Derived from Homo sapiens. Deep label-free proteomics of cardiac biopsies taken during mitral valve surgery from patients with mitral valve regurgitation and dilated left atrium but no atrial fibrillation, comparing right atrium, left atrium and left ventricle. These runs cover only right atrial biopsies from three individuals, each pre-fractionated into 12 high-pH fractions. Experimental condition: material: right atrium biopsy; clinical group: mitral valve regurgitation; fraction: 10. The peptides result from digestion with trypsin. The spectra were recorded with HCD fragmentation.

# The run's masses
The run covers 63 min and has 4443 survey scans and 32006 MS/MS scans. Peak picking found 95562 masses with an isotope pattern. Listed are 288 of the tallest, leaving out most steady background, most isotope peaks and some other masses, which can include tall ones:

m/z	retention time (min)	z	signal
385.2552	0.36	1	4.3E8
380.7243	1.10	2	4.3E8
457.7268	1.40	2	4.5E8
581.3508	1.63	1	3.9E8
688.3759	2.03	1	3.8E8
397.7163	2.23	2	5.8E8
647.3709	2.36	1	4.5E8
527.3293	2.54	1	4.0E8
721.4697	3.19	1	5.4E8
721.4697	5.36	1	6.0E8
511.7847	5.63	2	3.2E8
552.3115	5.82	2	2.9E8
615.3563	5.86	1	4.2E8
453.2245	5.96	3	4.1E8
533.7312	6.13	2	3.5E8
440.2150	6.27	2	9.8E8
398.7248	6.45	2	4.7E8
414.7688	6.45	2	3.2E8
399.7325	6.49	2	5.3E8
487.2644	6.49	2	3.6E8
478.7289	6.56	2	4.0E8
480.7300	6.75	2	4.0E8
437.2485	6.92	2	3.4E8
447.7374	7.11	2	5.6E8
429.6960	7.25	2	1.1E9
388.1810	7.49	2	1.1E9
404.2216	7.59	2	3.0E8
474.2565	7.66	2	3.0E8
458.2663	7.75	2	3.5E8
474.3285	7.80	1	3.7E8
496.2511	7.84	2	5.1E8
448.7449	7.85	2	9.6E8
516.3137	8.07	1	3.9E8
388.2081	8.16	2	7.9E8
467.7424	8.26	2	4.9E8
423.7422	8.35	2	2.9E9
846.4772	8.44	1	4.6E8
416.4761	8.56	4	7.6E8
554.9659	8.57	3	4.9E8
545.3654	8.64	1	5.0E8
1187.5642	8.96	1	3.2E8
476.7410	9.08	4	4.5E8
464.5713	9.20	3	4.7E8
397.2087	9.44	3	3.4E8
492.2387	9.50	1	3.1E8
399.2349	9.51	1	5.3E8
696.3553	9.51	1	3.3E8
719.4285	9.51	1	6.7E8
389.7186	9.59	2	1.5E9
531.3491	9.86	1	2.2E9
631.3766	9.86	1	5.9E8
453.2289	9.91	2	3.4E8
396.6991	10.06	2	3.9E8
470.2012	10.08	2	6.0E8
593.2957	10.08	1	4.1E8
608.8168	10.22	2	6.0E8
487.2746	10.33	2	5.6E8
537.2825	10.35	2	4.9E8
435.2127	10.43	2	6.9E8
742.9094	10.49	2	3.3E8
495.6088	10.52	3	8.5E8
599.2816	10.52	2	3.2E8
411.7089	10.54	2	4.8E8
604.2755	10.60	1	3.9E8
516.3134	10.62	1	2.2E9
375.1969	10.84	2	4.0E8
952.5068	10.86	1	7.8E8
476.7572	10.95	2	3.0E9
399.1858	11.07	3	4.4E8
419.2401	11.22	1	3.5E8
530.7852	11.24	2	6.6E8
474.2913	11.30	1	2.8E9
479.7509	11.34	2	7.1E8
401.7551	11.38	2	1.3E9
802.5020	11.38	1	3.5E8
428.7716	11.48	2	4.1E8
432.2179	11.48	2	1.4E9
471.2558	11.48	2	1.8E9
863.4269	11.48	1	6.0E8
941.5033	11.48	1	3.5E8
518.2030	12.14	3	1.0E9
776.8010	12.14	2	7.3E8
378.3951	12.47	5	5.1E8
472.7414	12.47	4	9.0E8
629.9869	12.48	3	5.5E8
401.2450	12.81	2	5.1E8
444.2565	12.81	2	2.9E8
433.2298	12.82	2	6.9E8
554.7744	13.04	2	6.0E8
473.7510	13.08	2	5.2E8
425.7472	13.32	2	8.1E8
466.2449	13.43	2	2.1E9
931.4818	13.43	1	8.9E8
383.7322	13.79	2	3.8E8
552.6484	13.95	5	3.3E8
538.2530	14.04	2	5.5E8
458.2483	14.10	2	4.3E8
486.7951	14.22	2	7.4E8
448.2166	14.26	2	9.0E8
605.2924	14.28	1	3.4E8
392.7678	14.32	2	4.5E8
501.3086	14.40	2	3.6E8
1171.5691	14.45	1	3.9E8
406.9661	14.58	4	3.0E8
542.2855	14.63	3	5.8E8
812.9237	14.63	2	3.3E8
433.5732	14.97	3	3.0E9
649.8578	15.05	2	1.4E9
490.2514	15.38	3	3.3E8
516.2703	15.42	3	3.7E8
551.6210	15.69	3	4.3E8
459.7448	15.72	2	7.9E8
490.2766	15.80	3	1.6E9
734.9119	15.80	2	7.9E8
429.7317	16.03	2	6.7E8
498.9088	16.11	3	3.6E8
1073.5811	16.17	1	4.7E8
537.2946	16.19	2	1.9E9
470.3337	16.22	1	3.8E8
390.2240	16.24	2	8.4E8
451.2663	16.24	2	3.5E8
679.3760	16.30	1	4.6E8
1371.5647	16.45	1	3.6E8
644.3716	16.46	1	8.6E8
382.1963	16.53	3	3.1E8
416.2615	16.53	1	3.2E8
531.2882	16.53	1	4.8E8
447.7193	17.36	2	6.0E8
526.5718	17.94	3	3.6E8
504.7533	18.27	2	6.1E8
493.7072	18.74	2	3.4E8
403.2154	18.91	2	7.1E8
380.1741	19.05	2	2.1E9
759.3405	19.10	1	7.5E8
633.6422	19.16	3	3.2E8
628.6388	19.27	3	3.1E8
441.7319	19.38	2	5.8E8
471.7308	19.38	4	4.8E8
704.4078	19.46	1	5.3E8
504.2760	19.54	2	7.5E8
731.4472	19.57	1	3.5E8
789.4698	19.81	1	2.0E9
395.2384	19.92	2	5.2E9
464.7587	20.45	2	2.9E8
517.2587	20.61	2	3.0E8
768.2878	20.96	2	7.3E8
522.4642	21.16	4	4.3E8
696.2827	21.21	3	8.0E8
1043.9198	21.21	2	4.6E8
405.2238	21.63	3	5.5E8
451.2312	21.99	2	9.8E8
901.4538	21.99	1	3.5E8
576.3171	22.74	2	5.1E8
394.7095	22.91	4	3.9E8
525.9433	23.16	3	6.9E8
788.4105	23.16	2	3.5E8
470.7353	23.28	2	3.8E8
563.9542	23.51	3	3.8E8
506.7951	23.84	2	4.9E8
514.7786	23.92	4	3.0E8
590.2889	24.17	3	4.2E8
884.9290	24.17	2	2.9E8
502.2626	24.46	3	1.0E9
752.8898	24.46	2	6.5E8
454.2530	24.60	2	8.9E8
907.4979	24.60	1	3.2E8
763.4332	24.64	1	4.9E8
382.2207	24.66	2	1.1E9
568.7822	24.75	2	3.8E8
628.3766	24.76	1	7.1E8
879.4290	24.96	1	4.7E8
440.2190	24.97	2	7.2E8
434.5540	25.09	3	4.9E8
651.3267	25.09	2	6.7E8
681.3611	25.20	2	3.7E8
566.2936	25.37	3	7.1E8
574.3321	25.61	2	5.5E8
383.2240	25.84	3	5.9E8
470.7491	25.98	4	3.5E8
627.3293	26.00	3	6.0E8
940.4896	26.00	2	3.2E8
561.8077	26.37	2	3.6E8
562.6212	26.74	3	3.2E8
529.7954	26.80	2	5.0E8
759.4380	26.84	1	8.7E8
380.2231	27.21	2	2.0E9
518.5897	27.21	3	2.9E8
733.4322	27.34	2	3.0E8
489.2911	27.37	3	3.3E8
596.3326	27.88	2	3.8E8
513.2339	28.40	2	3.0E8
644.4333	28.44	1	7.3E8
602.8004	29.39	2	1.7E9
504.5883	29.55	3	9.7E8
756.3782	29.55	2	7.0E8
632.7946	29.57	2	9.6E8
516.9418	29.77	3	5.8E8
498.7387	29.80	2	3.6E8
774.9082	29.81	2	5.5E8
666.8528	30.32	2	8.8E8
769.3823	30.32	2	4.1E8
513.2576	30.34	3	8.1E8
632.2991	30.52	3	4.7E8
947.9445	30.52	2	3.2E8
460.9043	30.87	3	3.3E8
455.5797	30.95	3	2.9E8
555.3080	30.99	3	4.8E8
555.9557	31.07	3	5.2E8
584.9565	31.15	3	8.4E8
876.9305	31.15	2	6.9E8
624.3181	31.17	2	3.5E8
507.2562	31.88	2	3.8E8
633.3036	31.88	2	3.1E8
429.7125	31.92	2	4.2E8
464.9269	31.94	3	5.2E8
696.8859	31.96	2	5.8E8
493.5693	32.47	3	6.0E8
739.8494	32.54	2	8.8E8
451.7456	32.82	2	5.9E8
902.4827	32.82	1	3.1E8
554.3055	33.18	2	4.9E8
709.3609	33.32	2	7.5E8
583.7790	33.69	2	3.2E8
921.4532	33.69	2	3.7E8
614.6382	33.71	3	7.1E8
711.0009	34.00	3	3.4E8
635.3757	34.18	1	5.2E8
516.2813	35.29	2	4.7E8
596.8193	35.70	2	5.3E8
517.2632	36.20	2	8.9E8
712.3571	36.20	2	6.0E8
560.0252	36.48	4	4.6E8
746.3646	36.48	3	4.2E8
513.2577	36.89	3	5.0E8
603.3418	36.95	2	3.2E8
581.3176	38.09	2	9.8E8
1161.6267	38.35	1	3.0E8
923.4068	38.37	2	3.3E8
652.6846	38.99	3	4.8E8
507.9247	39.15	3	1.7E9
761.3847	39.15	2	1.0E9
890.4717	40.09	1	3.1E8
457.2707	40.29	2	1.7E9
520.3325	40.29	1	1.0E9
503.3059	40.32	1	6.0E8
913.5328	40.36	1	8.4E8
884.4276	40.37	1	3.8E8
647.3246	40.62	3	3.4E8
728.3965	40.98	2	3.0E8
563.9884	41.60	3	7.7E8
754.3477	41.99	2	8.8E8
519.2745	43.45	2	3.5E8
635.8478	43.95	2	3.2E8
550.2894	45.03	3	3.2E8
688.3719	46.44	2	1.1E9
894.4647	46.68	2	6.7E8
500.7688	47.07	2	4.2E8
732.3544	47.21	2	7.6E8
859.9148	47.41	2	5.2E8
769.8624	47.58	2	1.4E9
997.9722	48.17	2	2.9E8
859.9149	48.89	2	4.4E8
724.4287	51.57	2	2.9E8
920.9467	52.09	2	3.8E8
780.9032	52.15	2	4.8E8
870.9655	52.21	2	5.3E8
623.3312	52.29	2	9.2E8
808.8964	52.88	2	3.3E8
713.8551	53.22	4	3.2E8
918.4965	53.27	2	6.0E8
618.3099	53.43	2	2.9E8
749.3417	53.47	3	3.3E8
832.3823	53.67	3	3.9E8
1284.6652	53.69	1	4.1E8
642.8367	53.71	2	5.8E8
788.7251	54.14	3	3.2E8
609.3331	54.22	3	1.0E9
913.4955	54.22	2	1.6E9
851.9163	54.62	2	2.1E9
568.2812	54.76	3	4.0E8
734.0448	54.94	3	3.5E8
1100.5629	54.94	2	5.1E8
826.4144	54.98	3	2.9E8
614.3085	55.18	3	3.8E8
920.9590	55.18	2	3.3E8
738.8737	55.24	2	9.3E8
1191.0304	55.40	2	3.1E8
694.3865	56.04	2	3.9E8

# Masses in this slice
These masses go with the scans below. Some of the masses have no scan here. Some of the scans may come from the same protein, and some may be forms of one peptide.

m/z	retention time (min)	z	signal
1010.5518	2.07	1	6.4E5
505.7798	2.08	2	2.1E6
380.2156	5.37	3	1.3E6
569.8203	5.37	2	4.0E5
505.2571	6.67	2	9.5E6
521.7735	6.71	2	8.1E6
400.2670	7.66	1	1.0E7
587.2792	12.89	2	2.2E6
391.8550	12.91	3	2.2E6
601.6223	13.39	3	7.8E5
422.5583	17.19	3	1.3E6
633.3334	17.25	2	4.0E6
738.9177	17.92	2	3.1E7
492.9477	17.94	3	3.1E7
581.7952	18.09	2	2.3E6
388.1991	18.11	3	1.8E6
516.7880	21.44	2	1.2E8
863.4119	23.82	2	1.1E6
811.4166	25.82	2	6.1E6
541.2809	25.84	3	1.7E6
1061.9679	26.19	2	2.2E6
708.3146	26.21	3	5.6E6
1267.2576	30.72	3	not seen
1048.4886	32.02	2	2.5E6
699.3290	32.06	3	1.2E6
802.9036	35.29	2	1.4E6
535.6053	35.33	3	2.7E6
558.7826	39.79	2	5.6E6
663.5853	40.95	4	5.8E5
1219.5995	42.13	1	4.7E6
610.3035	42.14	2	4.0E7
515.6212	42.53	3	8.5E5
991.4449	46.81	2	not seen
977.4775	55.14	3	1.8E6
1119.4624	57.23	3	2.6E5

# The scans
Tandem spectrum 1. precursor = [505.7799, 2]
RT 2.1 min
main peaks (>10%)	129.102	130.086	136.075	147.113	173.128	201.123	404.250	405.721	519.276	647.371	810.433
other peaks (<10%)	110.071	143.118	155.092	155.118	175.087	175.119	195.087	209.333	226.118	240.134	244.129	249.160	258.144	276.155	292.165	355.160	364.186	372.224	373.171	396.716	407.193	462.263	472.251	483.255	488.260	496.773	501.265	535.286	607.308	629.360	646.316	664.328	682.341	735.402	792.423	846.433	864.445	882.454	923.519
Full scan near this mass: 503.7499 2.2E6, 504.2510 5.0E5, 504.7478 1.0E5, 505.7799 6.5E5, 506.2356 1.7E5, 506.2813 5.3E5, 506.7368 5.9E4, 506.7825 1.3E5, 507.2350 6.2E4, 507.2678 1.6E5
Ranking:
1. SLYKDKEK	very high, 99%
Source protein: N-alpha-acetyltransferase 15, NatA auxiliary subunit (NAA15, Q9BXJ9)
Peaks accounted for:
147.113 → y1
276.155 → y2
404.250 → y3
519.276 → y4
647.371 → y5
810.433 → y6
405.721 → y6^2
923.519 → y7
462.263 → y7^2
201.123 → b2
364.186 → b3
607.308 → b5
735.402 → b6
864.445 → b7
129.102 → y1-18
130.086 → y1-17
258.144 → y2-18
501.265 → y4-18
629.360 → y5-18
792.423 → y6-18
396.716 → y6-18^2
846.433 → b7-18
173.128 → a2
496.773 → parent-18^2
244.129 → int. KD
292.165 → int. YK
355.160 → int. DKE-18
372.224 → int. KDK
373.171 → int. DKE
407.193 → int. YKD
535.286 → int. YKDK
136.075 → Y immonium

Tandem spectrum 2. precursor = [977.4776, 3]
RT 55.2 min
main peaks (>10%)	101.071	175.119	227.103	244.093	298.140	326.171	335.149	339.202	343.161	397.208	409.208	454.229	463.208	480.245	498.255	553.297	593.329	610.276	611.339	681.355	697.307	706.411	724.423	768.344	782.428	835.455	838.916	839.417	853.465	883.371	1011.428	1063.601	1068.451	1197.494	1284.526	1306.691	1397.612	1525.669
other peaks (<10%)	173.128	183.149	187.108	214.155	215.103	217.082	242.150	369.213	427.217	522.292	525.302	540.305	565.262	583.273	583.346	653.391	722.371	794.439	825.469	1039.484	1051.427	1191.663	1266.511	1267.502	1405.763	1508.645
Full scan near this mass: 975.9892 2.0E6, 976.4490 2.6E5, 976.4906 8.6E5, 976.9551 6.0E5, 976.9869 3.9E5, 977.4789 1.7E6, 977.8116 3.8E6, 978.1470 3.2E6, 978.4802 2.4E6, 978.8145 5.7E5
Ranking:
1. APEVTILEPLQDVQLSEGQDASFQC(cam)R	very high, 99%
Source protein: Obscurin (OBSCN, Q5VST9)
Peaks accounted for:
175.119 → y1
335.149 → y2
463.208 → y3
610.276 → y4
697.307 → y5
768.344 → y6
883.371 → y7
1011.428 → y8
1068.451 → y9
1197.494 → y10
1284.526 → y11
1397.612 → y12
1525.669 → y13
1039.484 → y18^2
298.140 → b3
397.208 → b4
498.255 → b5
611.339 → b6
724.423 → b7
853.465 → b8
1063.601 → b10
1191.663 → b11
1306.691 → b12
1405.763 → b13
1051.427 → y9-17
1266.511 → y11-18
1267.502 → y11-17
1508.645 → y13-17
480.245 → b5-18
593.329 → b6-18
706.411 → b7-18
835.455 → b8-18
369.213 → a4
583.346 → a6
825.469 → a8
187.108 → int. DV-28
214.155 → int. LQ-28
215.103 → int. DV
217.082 → int. SE
227.103 → int. PE
242.150 → int. LQ
244.093 → int. QD
326.171 → int. PEV
339.202 → int. PLQ
343.161 → int. QDV
427.217 → int. PEVT
454.229 → int. PLQD
540.305 → int. PEVTI
553.297 → int. PLQDV
653.391 → int. PEVTIL
681.355 → int. PLQDVQ
101.071 → Q immonium

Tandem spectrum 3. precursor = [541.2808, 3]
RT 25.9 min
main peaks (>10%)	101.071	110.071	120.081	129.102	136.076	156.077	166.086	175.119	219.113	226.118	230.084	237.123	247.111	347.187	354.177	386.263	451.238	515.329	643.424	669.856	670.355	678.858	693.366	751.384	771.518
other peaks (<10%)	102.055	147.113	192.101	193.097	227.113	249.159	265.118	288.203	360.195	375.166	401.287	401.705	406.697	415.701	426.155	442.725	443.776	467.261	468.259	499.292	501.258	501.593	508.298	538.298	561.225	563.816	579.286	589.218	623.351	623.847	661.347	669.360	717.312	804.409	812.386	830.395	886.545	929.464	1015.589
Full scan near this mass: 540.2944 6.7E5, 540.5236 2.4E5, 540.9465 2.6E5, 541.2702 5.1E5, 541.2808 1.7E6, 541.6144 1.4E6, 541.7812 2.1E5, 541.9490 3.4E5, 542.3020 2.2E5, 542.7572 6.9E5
Ranking:
1. C(cam)GAHYKLVPQQLAH	very high, 99%
Source protein: Cytochrome c oxidase subunit 5B, mitochondrial (COX5B, P10606)
Peaks accounted for:
156.077 → y1
227.113 → y2
468.259 → y4
693.366 → y6
347.187 → y6^2
426.155 → b4
589.218 → b5
717.312 → b6
830.395 → b7
415.701 → b7^2
929.464 → b8
226.118 → y4-17^2
579.286 → y5-17
812.386 → b7-18
406.697 → b7-18^2
561.225 → a5
354.177 → int. PQQ
467.261 → int. PQQL
538.298 → int. PQQLA
101.071 → Q immonium
110.071 → H immonium
136.076 → Y immonium

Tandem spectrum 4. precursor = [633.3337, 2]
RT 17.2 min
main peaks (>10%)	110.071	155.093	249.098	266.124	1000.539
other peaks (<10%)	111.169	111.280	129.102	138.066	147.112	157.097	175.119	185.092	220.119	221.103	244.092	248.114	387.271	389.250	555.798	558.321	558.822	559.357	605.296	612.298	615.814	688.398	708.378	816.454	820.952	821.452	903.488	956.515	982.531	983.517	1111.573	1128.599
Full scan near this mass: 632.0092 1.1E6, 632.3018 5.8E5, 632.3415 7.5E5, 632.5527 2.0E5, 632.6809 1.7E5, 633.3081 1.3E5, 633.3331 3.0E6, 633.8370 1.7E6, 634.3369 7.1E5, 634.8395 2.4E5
Ranking:
1. HQPSQEGLTLR	very high, 99%
Source protein: Obscurin (OBSCN, Q5VST9)
Peaks accounted for:
175.119 → y1
389.250 → y3
559.357 → y5
688.398 → y6
816.454 → y7
903.488 → y8
1000.539 → y9
1128.599 → y10
266.124 → b2
982.531 → y9-18
983.517 → y9-17
1111.573 → y10-17
555.798 → y10-18^2
248.114 → b2-18
249.098 → b2-17
157.097 → int. PS-28
185.092 → int. PS
612.298 → int. PSQEGL
110.071 → H immonium

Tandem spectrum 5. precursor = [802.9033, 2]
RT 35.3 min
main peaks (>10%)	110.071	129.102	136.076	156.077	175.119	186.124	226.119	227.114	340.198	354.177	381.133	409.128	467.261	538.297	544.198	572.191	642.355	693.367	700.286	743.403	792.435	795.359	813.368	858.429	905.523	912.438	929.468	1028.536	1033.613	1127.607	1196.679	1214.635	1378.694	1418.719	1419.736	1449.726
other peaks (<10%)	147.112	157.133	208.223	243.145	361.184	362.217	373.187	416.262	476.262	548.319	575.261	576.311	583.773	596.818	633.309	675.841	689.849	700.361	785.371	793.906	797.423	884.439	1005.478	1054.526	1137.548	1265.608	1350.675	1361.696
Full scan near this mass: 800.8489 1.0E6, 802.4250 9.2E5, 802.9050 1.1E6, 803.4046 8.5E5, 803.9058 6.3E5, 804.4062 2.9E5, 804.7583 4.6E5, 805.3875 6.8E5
Compared with scan 3, this peptide measures about 17.03 Da lighter. The peaks in common include that scan's y1, y2 and y6. Shifted by that mass: scan 3's b4 to 409.128, b5 to 572.191, b6 to 700.286, b7 to 813.368, b8 to 912.438.
Ranking:
1. C(pyrocam)GAHYKLVPQQLAH	moderate, 70%
Source protein: Cytochrome c oxidase subunit 5B, mitochondrial (COX5B, P10606), if the peptide is right
Peaks accounted for:
156.077 → y1
227.114 → y2
340.198 → y3
693.367 → y6
792.435 → y7
905.523 → y8
1033.613 → y9
1196.679 → y10
409.128 → b4
572.191 → b5
700.286 → b6
813.368 → b7
912.438 → b8
1137.548 → b10
1265.608 → b11
633.309 → b11^2
1378.694 → b12
689.849 → b12^2
1449.726 → b13
795.359 → b7-18
381.133 → a4
544.198 → a5
785.371 → a7
884.439 → a8
226.119 → int. PQ
354.177 → int. PQQ
467.261 → int. PQQL
538.297 → int. PQQLA
110.071 → H immonium
136.076 → Y immonium

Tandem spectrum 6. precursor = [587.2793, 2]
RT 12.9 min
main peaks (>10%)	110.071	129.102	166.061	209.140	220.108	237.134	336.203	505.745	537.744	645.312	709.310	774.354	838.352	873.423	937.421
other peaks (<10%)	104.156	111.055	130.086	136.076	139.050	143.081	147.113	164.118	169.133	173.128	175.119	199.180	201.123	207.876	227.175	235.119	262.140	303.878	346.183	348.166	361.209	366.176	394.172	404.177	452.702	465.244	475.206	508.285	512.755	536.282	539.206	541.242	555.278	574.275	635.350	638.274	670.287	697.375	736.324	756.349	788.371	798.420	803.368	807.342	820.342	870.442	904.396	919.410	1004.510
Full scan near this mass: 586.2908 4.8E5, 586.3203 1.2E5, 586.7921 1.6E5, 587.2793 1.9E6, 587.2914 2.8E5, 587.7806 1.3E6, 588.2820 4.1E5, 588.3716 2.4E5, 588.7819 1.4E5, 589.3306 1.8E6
Ranking:
1. VHVEAVGC(cam)M(ox)R	very high, 99%
Source protein: a variant or close relative of Obscurin (OBSCN, Q5VST9)
Peaks accounted for:
175.119 → y1
539.206 → y4
638.274 → y5
709.310 → y6
838.352 → y7
937.421 → y8
537.744 → y9^2
237.134 → b2
336.203 → b3
465.244 → b4
536.282 → b5
635.350 → b6
475.206 → y4-64
574.275 → y5-64
645.312 → y6-64
774.354 → y7-64
820.342 → y7-18
873.423 → y8-64
919.410 → y8-18
505.745 → y9-64^2
209.140 → a2
508.285 → a5
555.278 → parent-64^2
348.166 → int. HVE-18
366.176 → int. HVE
110.071 → H immonium

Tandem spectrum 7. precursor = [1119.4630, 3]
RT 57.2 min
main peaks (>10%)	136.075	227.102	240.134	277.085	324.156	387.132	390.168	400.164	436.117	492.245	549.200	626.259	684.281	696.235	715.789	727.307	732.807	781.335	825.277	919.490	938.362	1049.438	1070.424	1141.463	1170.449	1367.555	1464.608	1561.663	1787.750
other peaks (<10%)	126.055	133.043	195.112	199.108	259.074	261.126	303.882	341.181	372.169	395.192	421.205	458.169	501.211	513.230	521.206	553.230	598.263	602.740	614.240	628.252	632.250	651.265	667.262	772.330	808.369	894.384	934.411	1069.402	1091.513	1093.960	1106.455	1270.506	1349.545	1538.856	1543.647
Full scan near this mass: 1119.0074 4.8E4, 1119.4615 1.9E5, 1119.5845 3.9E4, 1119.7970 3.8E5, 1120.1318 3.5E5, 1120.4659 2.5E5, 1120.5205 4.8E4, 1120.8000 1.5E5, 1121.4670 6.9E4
Ranking:
1. C(pyrocam)EYLM(ox)ELMTPAAC(cam)PEPPPEAPTEDDHDEL	moderate, 70%
Source protein: Glucosidase 2 subunit beta (PRKCSH, P14314), if the peptide is right
Peaks accounted for:
513.230 → y4
628.252 → y5
1070.424 → y9
1141.463 → y10
1270.506 → y11
1367.555 → y12
684.281 → y12^2
1464.608 → y13
732.807 → y13^2
1561.663 → y14
781.335 → y14^2
1787.750 → y16
894.384 → y16^2
1093.960 → y20^2
436.117 → b3
549.200 → b4
696.235 → b5
825.277 → b6
938.362 → b7
1069.402 → b8
1170.449 → b9
1349.545 → y12-18
1543.647 → y14-18
772.330 → y14-18^2
1106.455 → b9-64
521.206 → a4
195.112 → int. PP
199.108 → int. TP
227.102 → int. PE
240.134 → int. PAA
259.074 → int. M(ox)E-18
261.126 → int. LM(ox)
277.085 → int. M(ox)E
324.156 → int. PEP
341.181 → int. TPAA
387.132 → int. C(cam)PE
390.168 → int. LM(ox)E
395.192 → int. PPEA
400.164 → int. PAAC(cam)
421.205 → int. PEPP
458.169 → int. AC(cam)PE
492.245 → int. PPPEA
553.230 → int. EYLM(ox)
626.259 → int. PAAC(cam)PE
133.043 → C(cam) immonium
136.075 → Y immonium

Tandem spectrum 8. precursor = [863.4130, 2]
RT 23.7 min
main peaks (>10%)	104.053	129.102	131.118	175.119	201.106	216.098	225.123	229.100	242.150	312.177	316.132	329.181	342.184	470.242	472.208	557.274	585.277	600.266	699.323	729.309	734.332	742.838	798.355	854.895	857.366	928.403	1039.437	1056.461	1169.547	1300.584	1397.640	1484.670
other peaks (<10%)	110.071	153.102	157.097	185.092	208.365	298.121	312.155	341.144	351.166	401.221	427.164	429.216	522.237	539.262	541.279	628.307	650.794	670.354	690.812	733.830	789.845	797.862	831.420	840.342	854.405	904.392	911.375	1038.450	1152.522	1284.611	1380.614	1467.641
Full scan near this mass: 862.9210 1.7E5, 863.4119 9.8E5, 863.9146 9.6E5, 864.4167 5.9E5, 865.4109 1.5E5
Ranking:
1. IQSPMLQAQEQC(cam)HR	very high, 99%
Source protein: Obscurin (OBSCN, Q5VST9)
Peaks accounted for:
175.119 → y1
312.177 → y2
472.208 → y3
600.266 → y4
729.309 → y5
857.366 → y6
928.403 → y7
1056.461 → y8
1169.547 → y9
585.277 → y9^2
1300.584 → y10
650.794 → y10^2
1397.640 → y11
699.323 → y11^2
1484.670 → y12
742.838 → y12^2
242.150 → b2
329.181 → b3
557.274 → b5
670.354 → b6
840.342 → y6-17
911.375 → y7-17
1038.450 → y8-18
1039.437 → y8-17
1152.522 → y9-17
1380.614 → y11-17
690.812 → y11-17^2
1467.641 → y12-17
733.830 → y12-18^2
734.332 → y12-17^2
797.862 → y13-18^2
798.355 → y13-17^2
225.123 → b2-17
312.155 → b3-17
539.262 → b5-18
854.405 → parent-18^2
854.895 → parent-17^2
157.097 → int. SP-28
185.092 → int. SP
201.106 → int. PM-28
216.098 → int. QS
229.100 → int. PM
298.121 → int. SPM-18
316.132 → int. SPM
342.184 → int. PML
429.216 → int. SPML
470.242 → int. PMLQ
541.279 → int. PMLQA
104.053 → M immonium
110.071 → H immonium

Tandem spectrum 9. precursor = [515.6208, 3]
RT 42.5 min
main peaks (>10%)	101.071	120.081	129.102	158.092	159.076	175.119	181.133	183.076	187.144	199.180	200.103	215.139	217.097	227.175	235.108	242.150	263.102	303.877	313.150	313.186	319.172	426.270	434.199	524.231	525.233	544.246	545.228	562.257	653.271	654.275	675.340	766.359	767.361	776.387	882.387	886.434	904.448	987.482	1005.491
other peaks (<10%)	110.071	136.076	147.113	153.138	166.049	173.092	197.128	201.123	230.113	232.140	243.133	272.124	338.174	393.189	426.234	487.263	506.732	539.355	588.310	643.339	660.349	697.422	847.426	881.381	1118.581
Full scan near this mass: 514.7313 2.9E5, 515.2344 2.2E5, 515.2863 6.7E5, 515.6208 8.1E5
Ranking:
1. AQLLITGATLQDSGR as its M+1 isotope	very high, 99%
Source protein: Obscurin (OBSCN, Q5VST9)
Peaks accounted for:
175.119 → y1
232.140 → y2
319.172 → y3
434.199 → y4
562.257 → y5
675.340 → y6
338.174 → y6^2
776.387 → y7
847.426 → y8
904.448 → y9
1005.491 → y10
1118.581 → y11
200.103 → b2
313.186 → b3
426.270 → b4
539.355 → b5
697.422 → b7
158.092 → y1-17
544.246 → y5-18
545.228 → y5-17
886.434 → y9-18
987.482 → y10-18
183.076 → b2-17
159.076 → int. TG
173.092 → int. AT
187.144 → int. IT-28
197.128 → int. IT-18
199.180 → int. LL-28
215.139 → int. IT
227.175 → int. LL
230.113 → int. TGA
242.150 → int. QL
101.071 → Q immonium

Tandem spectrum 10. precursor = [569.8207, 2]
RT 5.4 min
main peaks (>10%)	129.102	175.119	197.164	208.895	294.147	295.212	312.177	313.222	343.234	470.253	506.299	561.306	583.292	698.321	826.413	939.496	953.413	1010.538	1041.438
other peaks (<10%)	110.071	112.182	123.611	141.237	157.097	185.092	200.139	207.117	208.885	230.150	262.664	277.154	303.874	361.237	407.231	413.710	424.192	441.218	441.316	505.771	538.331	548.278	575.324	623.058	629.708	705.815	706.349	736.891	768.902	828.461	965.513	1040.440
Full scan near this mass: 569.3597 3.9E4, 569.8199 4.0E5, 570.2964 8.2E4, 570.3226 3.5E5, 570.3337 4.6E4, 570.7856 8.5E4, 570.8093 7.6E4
Ranking:
1. KALKDAAEHR	very high, 99%
Source protein: Small ribosomal subunit protein mS26 (MRPS26, Q9BYN8)
Peaks accounted for:
175.119 → y1
312.177 → y2
441.218 → y3
583.292 → y5
698.321 → y6
826.413 → y7
413.710 → y7^2
939.496 → y8
470.253 → y8^2
1010.538 → y9
505.771 → y9^2
200.139 → b2
313.222 → b3
441.316 → b4
424.192 → y3-17
295.212 → b3-18
538.331 → b5-18
561.306 → parent-17^2
110.071 → H immonium

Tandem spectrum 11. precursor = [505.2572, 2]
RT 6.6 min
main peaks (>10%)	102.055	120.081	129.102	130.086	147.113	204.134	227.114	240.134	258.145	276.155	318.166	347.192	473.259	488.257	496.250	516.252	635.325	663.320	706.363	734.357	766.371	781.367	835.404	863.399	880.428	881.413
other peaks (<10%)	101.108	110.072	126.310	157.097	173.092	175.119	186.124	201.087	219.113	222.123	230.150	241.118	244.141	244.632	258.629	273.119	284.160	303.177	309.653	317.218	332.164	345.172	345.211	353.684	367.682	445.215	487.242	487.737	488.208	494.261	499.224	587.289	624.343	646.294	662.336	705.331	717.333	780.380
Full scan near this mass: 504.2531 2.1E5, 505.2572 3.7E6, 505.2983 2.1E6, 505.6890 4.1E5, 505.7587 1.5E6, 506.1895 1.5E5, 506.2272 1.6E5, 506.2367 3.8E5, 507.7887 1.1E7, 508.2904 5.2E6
Ranking:
1. SRSNAFAEK	very high, 99%
Source protein: Lysocardiolipin acyltransferase 1 (LCLAT1, Q6UWP7)
Peaks accounted for:
147.113 → y1
276.155 → y2
347.192 → y3
494.261 → y4
766.371 → y7
244.141 → b2
445.215 → b4
516.252 → b5
258.629 → b5^2
663.320 → b6
332.164 → b6^2
734.357 → b7
367.682 → b7^2
863.399 → b8
129.102 → y1-18
130.086 → y1-17
258.145 → y2-18
227.114 → b2-17
499.224 → b5-17
646.294 → b6-17
717.333 → b7-17
303.177 → a3
488.257 → a5
635.325 → a6
706.363 → a7
835.404 → a8
496.250 → parent-18^2
173.092 → int. AE-28
201.087 → int. AE
219.113 → int. AF
273.119 → int. SNA
101.108 → K immonium
102.055 → E immonium
120.081 → F immonium

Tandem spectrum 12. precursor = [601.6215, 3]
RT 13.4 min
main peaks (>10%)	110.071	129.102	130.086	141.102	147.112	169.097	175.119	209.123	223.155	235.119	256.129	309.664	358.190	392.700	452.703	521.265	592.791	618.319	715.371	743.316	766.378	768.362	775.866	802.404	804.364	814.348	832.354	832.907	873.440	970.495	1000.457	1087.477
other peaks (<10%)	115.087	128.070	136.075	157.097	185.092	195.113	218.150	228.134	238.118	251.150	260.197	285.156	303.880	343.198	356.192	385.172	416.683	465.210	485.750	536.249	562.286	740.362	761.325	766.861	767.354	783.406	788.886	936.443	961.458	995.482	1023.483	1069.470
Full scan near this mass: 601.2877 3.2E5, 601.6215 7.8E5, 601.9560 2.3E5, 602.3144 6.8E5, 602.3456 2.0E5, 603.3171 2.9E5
Ranking:
1. EAM(ox)RAEGAPASPPSTGTR as its M+1 isotope	high, 90%
Source protein: Obscurin (OBSCN, Q5VST9)
Peaks accounted for:
175.119 → y1
521.265 → y5
618.319 → y6
309.664 → y6^2
715.371 → y7
358.190 → y7^2
802.404 → y8
873.440 → y9
970.495 → y10
485.750 → y10^2
761.325 → b7
832.354 → b8
416.683 → b8^2
465.210 → b9^2
1000.457 → b10
1087.477 → b11
392.700 → y8-18^2
743.316 → b7-18
768.362 → b8-64
814.348 → b8-18
1023.483 → b11-64
1069.470 → b11-18
804.364 → a8
141.102 → int. AP-28
157.097 → int. SP-28
169.097 → int. AP
185.092 → int. SP
195.113 → int. PP
238.118 → int. PAS-18
256.129 → int. PAS

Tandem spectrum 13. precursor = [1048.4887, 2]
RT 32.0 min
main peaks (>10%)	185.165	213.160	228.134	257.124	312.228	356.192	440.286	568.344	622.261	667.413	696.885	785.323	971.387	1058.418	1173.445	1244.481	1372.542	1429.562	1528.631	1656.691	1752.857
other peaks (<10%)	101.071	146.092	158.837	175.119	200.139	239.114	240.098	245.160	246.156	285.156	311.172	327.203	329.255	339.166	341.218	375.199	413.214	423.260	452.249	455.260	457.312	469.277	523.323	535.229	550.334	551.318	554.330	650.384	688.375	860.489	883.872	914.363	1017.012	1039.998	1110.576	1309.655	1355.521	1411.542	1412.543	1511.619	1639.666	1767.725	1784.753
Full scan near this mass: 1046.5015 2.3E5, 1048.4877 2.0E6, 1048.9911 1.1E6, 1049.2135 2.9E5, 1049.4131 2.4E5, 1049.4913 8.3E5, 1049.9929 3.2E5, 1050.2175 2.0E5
Ranking:
1. LVVQQVGQADSGEYSC(cam)EAR	very high, 99%
Source protein: a variant or close relative of Obscurin (OBSCN, Q5VST9)
Peaks accounted for:
175.119 → y1
246.156 → y2
375.199 → y3
535.229 → y4
622.261 → y5
785.323 → y6
914.363 → y7
971.387 → y8
1058.418 → y9
1173.445 → y10
1244.481 → y11
1372.542 → y12
1429.562 → y13
1528.631 → y14
1656.691 → y15
1784.753 → y16
213.160 → b2
312.228 → b3
440.286 → b4
568.344 → b5
667.413 → b6
1355.521 → y12-17
1411.542 → y13-18
1412.543 → y13-17
1639.666 → y15-17
1767.725 → y16-17
883.872 → y16-18^2
423.260 → b4-17
550.334 → b5-18
551.318 → b5-17
650.384 → b6-17
185.165 → a2
200.139 → int. VQ-28
228.134 → int. VQ
257.124 → int. QQ
285.156 → int. QVG
327.203 → int. VVQ
356.192 → int. VQQ
413.214 → int. QQVG
455.260 → int. VVQQ
101.071 → Q immonium

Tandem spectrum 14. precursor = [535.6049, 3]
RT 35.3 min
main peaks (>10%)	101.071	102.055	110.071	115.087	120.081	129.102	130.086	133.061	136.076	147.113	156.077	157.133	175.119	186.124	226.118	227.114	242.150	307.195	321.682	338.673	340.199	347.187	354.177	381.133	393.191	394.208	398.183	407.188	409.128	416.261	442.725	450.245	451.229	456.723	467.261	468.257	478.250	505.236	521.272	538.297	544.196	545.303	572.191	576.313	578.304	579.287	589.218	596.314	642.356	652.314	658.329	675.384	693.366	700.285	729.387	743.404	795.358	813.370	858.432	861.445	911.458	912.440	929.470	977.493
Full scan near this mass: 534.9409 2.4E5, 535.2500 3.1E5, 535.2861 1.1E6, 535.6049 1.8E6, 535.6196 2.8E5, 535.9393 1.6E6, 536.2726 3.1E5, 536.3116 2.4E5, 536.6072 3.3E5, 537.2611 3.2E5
Against scan 3, the neutral mass is about 17.03 Da lighter. The peaks in common include that scan's y1, y2, y4, y6 and y6^2. Moved by the same mass, divided by the ion's charge: scan 3's b4 to 409.128, b5 to 572.191, b6 to 700.285, b7 to 813.370, b7^2 to 407.188.
Ranking:
1. C(pyrocam)GAHYKLVPQQLAH	moderate, 70%
Source protein: Cytochrome c oxidase subunit 5B, mitochondrial (COX5B, P10606), if the peptide is right
Peaks accounted for:
156.077 → y1
227.114 → y2
340.199 → y3
468.257 → y4
596.314 → y5
693.366 → y6
347.187 → y6^2
409.128 → b4
572.191 → b5
700.285 → b6
813.370 → b7
407.188 → b7^2
912.440 → b8
456.723 → b8^2
450.245 → y4-18
451.229 → y4-17
226.118 → y4-17^2
579.287 → y5-17
338.673 → y6-17^2
795.358 → b7-18
398.183 → b7-18^2
381.133 → a4
544.196 → a5
242.150 → int. QL
354.177 → int. PQQ
467.261 → int. PQQL
538.297 → int. PQQLA
101.071 → Q immonium
110.071 → H immonium
136.076 → Y immonium

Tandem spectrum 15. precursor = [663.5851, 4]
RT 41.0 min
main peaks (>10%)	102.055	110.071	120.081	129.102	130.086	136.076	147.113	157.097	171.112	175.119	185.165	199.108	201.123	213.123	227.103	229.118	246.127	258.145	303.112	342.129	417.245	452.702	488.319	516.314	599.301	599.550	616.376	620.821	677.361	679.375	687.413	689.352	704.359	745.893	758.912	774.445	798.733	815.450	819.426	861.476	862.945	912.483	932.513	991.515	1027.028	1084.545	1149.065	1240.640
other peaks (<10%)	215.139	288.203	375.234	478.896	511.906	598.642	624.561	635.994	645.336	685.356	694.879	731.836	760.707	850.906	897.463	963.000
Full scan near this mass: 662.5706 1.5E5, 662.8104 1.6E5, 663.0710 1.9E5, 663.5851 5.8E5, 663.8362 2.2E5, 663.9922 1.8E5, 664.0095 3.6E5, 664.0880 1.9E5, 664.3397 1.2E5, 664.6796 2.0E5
Ranking:
1. GVTPEDAGTVSFHLGNHASSAQLTVR	very high, 99%
Source protein: Obscurin (OBSCN, Q5VST9)
Peaks accounted for:
175.119 → y1
375.234 → y3
488.319 → y4
616.376 → y5
687.413 → y6
774.445 → y7
861.476 → y8
932.513 → y9
1240.640 → y12
620.821 → y12^2
677.361 → y13^2
745.893 → y14^2
819.426 → y15^2
862.945 → y16^2
912.483 → y17^2
963.000 → y18^2
991.515 → y19^2
1027.028 → y20^2
1084.545 → y21^2
1149.065 → y22^2
798.733 → y23^3
599.301 → y23^4
624.561 → y24^4
157.097 → b2
258.145 → b3
129.102 → a2
171.112 → int. LG
199.108 → int. TP
201.123 → int. VT
215.139 → int. LT
227.103 → int. PE
342.129 → int. PED
102.055 → E immonium
110.071 → H immonium
120.081 → F immonium
599.550 → y23^4 M+1

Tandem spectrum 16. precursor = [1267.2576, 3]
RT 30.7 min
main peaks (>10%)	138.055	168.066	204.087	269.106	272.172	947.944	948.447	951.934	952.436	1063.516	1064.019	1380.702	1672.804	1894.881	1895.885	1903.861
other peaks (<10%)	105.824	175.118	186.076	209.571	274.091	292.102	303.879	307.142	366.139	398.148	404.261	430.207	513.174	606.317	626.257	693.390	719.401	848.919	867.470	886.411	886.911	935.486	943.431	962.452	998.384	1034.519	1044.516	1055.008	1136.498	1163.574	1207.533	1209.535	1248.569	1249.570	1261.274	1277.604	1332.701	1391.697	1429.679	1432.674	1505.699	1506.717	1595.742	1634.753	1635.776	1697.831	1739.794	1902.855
Ranking: no confident match

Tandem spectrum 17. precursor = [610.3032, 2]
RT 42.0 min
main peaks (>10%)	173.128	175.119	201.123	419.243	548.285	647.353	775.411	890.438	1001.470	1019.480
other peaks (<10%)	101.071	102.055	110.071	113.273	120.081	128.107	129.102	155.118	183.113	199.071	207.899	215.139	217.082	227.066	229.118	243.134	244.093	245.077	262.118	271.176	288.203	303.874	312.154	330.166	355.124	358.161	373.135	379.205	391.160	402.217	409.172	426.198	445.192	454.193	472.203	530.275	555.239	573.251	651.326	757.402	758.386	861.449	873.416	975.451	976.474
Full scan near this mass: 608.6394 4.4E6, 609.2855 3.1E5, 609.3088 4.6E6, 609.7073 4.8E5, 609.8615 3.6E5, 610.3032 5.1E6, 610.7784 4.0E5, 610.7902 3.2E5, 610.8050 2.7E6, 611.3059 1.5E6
Ranking:
1. SLEDQVEMLR	very high, 99%
Source protein: Glucosidase 2 subunit beta (PRKCSH, P14314)
Peaks accounted for:
175.119 → y1
288.203 → y2
419.243 → y3
548.285 → y4
647.353 → y5
775.411 → y6
890.438 → y7
1019.480 → y8
201.123 → b2
330.166 → b3
445.192 → b4
573.251 → b5
271.176 → y2-17
402.217 → y3-17
530.275 → y4-18
757.402 → y6-18
758.386 → y6-17
379.205 → y6-18^2
873.416 → y7-17
1001.470 → y8-18
183.113 → b2-18
312.154 → b3-18
555.239 → b5-18
173.128 → a2
215.139 → int. LE-28
217.082 → int. ED-28
227.066 → int. ED-18
229.118 → int. VE
243.134 → int. LE
244.093 → int. DQ
245.077 → int. ED
355.124 → int. EDQ-18
358.161 → int. LED
373.135 → int. EDQ
472.203 → int. EDQV
101.071 → Q immonium
102.055 → E immonium

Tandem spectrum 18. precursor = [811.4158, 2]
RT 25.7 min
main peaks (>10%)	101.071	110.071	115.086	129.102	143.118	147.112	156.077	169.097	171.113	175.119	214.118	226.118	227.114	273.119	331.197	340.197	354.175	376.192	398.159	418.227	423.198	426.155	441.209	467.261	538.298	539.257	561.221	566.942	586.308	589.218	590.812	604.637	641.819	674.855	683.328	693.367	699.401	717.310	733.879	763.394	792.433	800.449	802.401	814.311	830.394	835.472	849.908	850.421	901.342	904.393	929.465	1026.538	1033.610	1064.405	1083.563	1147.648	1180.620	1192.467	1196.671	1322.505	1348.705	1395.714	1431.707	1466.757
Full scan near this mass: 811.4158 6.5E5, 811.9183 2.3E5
The same neutral mass as scan 3, at another charge and at about the same time. The peaks in common include scan 3's b4, b5, b6, b7, b8, y1, y2 and y6.
Ranking:
1. C(cam)GAHYKLVPQQLAH	very high, 99%
Source protein: Cytochrome c oxidase subunit 5B, mitochondrial (COX5B, P10606)
Peaks accounted for:
156.077 → y1
227.114 → y2
340.197 → y3
693.367 → y6
792.433 → y7
1033.610 → y9
1196.671 → y10
426.155 → b4
589.218 → b5
717.310 → b6
830.394 → b7
929.465 → b8
641.819 → b11^2
1395.714 → b12
1466.757 → b13
733.879 → b13^2
398.159 → a4
561.221 → a5
802.401 → parent-18^2
354.175 → int. PQQ
467.261 → int. PQQL
538.298 → int. PQQLA
101.071 → Q immonium
110.071 → H immonium
Likely co-fragmented peptide: AGGSPAPGPETPAISPSK (2+, m/z 810.91): y1 147.112, b4 273.119, y3 331.197, y4 418.227, b6 441.209, y7 699.401, y8 800.449, y10 1026.538, y11 1083.563, y12 1180.620, y14 1348.705

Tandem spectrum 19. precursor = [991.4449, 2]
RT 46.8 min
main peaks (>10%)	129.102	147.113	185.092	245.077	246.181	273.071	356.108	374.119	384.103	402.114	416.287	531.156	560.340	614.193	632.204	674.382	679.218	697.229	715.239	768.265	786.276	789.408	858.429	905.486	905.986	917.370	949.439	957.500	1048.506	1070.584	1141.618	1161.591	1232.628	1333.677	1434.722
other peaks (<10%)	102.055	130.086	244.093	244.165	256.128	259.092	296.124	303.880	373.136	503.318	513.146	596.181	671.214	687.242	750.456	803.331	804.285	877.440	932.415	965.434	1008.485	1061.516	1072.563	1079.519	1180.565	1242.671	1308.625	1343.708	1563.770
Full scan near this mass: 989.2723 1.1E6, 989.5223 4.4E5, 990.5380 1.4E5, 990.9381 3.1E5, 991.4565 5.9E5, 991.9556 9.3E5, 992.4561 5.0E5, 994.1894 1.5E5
Ranking:
1. NEEATEGATAMLQC(cam)ELSK	high, 90%
Source protein: a variant or close relative of Obscurin (OBSCN, Q5VST9)
Peaks accounted for:
147.113 → y1
877.440 → y7
1008.485 → y8
1079.519 → y9
1180.565 → y10
1308.625 → y12
244.093 → b2
373.136 → b3
129.102 → y1-18
130.086 → y1-17
1061.516 → y9-18
356.108 → b3-17
102.055 → E immonium

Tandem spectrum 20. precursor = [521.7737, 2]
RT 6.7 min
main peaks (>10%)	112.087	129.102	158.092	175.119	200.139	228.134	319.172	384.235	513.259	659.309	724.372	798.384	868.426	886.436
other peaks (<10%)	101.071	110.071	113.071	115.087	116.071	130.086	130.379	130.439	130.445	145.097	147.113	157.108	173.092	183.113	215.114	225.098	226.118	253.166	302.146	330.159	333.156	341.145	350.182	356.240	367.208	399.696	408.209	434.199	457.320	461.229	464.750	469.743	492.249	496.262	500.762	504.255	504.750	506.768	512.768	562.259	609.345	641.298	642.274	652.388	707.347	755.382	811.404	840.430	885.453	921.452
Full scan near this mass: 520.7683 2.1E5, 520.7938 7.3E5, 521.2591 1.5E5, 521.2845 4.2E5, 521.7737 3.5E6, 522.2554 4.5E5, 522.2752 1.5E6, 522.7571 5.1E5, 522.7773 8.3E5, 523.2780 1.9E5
Ranking:
1. NLRPQDSGR	very high, 99%
Source protein: Obscurin (OBSCN, Q5VST9)
Peaks accounted for:
175.119 → y1
319.172 → y3
434.199 → y4
562.259 → y5
659.309 → y6
330.159 → y6^2
408.209 → y7^2
464.750 → y8^2
228.134 → b2
384.235 → b3
609.345 → b5
724.372 → b6
811.404 → b7
868.426 → b8
157.108 → y1-18
158.092 → y1-17
215.114 → y2-17
302.146 → y3-17
641.298 → y6-18
798.384 → y7-17
399.696 → y7-17^2
367.208 → b3-17
707.347 → b6-17
200.139 → a2
356.240 → a3
840.430 → a8
512.768 → parent-18^2
513.259 → parent-17^2
226.118 → int. PQ
341.145 → int. PQD
101.071 → Q immonium
112.087 → R-17 immonium

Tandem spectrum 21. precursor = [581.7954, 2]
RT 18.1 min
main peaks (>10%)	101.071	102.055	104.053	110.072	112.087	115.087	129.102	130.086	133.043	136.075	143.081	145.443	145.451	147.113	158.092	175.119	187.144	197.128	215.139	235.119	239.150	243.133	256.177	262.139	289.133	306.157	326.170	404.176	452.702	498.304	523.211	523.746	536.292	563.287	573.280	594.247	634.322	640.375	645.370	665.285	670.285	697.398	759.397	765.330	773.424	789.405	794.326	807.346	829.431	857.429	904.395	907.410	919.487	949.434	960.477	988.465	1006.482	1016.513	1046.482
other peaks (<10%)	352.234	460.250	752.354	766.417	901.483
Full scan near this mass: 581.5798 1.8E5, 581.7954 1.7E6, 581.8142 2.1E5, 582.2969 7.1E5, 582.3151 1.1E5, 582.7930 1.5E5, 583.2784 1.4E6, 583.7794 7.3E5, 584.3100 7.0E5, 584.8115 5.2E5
Ranking:
1. VRIEAAGC(cam)MR	very high, 99%
Source protein: Obscurin (OBSCN, Q5VST9)
Peaks accounted for:
175.119 → y1
306.157 → y2
523.211 → y4
594.247 → y5
665.285 → y6
794.326 → y7
907.410 → y8
256.177 → b2
498.304 → b4
640.375 → b6
697.398 → b7
857.429 → b8
988.465 → b9
158.092 → y1-17
289.133 → y2-17
1046.482 → y9-17
523.746 → y9-17^2
239.150 → b2-17
352.234 → b3-17
829.431 → a8
960.477 → a9
573.280 → parent-17^2
115.087 → int. AA-28
143.081 → int. AA
215.139 → int. IE-28
243.133 → int. IE
102.055 → E immonium
104.053 → M immonium
112.087 → R-17 immonium
133.043 → C(cam) immonium

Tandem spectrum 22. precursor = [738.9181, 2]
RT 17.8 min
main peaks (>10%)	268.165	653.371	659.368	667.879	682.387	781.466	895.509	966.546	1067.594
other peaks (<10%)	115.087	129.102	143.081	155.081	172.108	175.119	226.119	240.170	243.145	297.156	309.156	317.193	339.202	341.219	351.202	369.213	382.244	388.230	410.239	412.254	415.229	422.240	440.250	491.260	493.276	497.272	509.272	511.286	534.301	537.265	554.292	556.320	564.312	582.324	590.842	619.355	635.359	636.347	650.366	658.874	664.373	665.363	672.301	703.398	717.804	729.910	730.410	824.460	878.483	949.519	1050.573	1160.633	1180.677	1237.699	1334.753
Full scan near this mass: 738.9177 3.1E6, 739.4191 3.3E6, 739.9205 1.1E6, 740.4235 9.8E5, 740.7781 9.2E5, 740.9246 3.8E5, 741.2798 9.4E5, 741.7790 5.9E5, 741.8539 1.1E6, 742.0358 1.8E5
Ranking:
1. AAPGLTANKPPAAAAR	very high, 99%
Source protein: Obscurin (OBSCN, Q5VST9)
Peaks accounted for:
175.119 → y1
317.193 → y3
388.230 → y4
556.320 → y6
653.371 → y7
781.466 → y8
895.509 → y9
966.546 → y10
1067.594 → y11
534.301 → y11^2
1180.677 → y12
590.842 → y12^2
1237.699 → y13
619.355 → y13^2
1334.753 → y14
667.879 → y14^2
703.398 → y15^2
143.081 → b2
297.156 → b4
410.239 → b5
511.286 → b6
582.324 → b7
824.460 → b9
1160.633 → b13
636.347 → y7-17
878.483 → y9-17
949.519 → y10-17
1050.573 → y11-17
658.874 → y14-18^2
659.368 → y14-17^2
493.276 → b6-18
564.312 → b7-18
115.087 → a2
382.244 → a5
729.910 → parent-18^2
730.410 → parent-17^2
155.081 → int. PG
226.119 → int. APG
243.145 → int. NK
268.165 → int. PGL
339.202 → int. APGL
369.213 → int. PGLT
415.229 → int. TANK
440.250 → int. PGLTA
554.292 → int. PGLTAN

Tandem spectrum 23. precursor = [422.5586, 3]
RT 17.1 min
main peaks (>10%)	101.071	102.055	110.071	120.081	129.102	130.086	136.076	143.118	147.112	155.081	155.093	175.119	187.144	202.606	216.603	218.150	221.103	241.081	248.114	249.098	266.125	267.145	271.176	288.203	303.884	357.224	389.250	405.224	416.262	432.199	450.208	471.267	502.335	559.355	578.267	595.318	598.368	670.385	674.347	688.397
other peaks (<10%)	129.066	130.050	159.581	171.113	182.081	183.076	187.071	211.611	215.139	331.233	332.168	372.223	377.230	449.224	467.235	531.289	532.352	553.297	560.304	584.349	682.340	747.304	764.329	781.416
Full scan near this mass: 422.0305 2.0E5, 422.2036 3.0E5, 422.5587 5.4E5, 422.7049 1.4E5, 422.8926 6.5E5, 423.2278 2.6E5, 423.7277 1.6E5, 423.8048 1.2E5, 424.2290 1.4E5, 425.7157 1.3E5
The same neutral mass as scan 4, in a different charge state and at about the same time. The peaks in common include that scan's b2, y1, y3, y5 and y6.
Ranking:
1. HQPSQEGLTLR	very high, 99%
Source protein: Obscurin (OBSCN, Q5VST9)
Peaks accounted for:
175.119 → y1
288.203 → y2
389.250 → y3
502.335 → y4
559.355 → y5
688.397 → y6
266.125 → b2
450.208 → b4
578.267 → b5
764.329 → b7
271.176 → y2-17
372.223 → y3-17
670.385 → y6-18
248.114 → b2-18
249.098 → b2-17
432.199 → b4-18
216.603 → b4-18^2
747.304 → b7-17
143.118 → int. GL-28
171.113 → int. GL
187.071 → int. EG
187.144 → int. LT-28
215.139 → int. LT
101.071 → Q immonium
102.055 → E immonium
110.071 → H immonium

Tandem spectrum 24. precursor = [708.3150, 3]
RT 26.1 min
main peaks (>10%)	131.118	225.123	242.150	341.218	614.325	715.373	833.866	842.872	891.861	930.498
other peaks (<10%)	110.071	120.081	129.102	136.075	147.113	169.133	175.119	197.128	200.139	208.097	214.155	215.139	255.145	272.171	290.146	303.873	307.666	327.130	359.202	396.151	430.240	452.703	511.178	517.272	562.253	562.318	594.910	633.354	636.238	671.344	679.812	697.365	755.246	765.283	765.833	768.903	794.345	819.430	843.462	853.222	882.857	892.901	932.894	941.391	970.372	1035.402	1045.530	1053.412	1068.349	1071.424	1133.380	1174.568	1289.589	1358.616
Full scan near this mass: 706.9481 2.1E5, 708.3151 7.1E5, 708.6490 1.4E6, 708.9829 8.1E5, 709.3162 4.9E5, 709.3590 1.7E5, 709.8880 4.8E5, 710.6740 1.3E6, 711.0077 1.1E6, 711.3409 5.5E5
Ranking:
1. LQVPGGDS(ph)DEDSKTPSASPR	very high, 98%
Source protein: Obscurin (OBSCN, Q5VST9)
Peaks accounted for:
175.119 → y1
272.171 → y2
359.202 → y3
430.240 → y4
517.272 → y5
614.325 → y6
307.666 → y6^2
715.373 → y7
843.462 → y8
930.498 → y9
1045.530 → y10
1174.568 → y11
1289.589 → y12
891.861 → y17^2
594.910 → y17^3
941.391 → y18^2
242.150 → b2
341.218 → b3
255.145 → y2-17
697.365 → y7-18
1358.616 → y13-98
679.812 → y13-98^2
765.833 → y15-98^2
794.345 → y16-98^2
842.872 → y17-98^2
225.123 → b2-17
214.155 → a2
169.133 → int. VP-28
197.128 → int. VP
327.130 → int. PGGD

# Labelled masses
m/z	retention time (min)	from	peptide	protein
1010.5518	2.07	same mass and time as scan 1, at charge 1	SLYKDKEK	NAA15
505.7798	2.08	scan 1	SLYKDKEK	NAA15
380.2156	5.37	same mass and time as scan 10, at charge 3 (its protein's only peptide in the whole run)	KALKDAAEHR	MRPS26 (rests on one peptide)
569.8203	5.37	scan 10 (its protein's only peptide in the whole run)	KALKDAAEHR	MRPS26 (rests on one peptide)
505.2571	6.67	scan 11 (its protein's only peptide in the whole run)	SRSNAFAEK	LCLAT1 (rests on one peptide)
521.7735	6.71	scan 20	NLRPQDSGR	OBSCN
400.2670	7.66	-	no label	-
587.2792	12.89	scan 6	VHVEAVGC(cam)M(ox)R	a variant or close relative of OBSCN
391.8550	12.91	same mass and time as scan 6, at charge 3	VHVEAVGC(cam)M(ox)R	a variant or close relative of OBSCN
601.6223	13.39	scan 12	EAM(ox)RAEGAPASPPSTGTR as its M+1 isotope	OBSCN
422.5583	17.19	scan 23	HQPSQEGLTLR	OBSCN
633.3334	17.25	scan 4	HQPSQEGLTLR	OBSCN
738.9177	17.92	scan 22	AAPGLTANKPPAAAAR	OBSCN
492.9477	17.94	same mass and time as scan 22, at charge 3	AAPGLTANKPPAAAAR	OBSCN
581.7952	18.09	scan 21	VRIEAAGC(cam)MR	OBSCN
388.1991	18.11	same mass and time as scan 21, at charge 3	VRIEAAGC(cam)MR	OBSCN
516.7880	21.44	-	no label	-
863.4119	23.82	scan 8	IQSPMLQAQEQC(cam)HR	OBSCN
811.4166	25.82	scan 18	C(cam)GAHYKLVPQQLAH	COX5B
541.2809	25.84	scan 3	C(cam)GAHYKLVPQQLAH	COX5B
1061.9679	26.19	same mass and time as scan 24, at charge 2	LQVPGGDS(ph)DEDSKTPSASPR	OBSCN
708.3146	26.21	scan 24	LQVPGGDS(ph)DEDSKTPSASPR	OBSCN
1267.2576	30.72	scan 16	no label	-
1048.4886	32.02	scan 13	LVVQQVGQADSGEYSC(cam)EAR	a variant or close relative of OBSCN
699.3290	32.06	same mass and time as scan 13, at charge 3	LVVQQVGQADSGEYSC(cam)EAR	a variant or close relative of OBSCN
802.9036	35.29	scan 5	C(pyrocam)GAHYKLVPQQLAH (uncertain)	COX5B, if the peptide is right
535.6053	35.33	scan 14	C(pyrocam)GAHYKLVPQQLAH (uncertain)	COX5B, if the peptide is right
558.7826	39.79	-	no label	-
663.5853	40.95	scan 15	GVTPEDAGTVSFHLGNHASSAQLTVR	OBSCN
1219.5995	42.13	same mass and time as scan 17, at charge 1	SLEDQVEMLR	PRKCSH
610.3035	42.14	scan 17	SLEDQVEMLR	PRKCSH
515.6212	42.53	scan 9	AQLLITGATLQDSGR as its M+1 isotope	OBSCN
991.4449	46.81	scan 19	NEEATEGATAMLQC(cam)ELSK	a variant or close relative of OBSCN
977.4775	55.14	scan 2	APEVTILEPLQDVQLSEGQDASFQC(cam)R	OBSCN
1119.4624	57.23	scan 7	C(pyrocam)EYLM(ox)ELMTPAAC(cam)PEPPPEAPTEDDHDEL (uncertain)	PRKCSH, if the peptide is right

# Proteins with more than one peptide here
- Scans 2, 4, 6, 8, 9, 12, 13, 15, 19, 20, 21, 22, 23 and 24: 13 peptides of Obscurin (OBSCN, Q5VST9) or of its close relatives.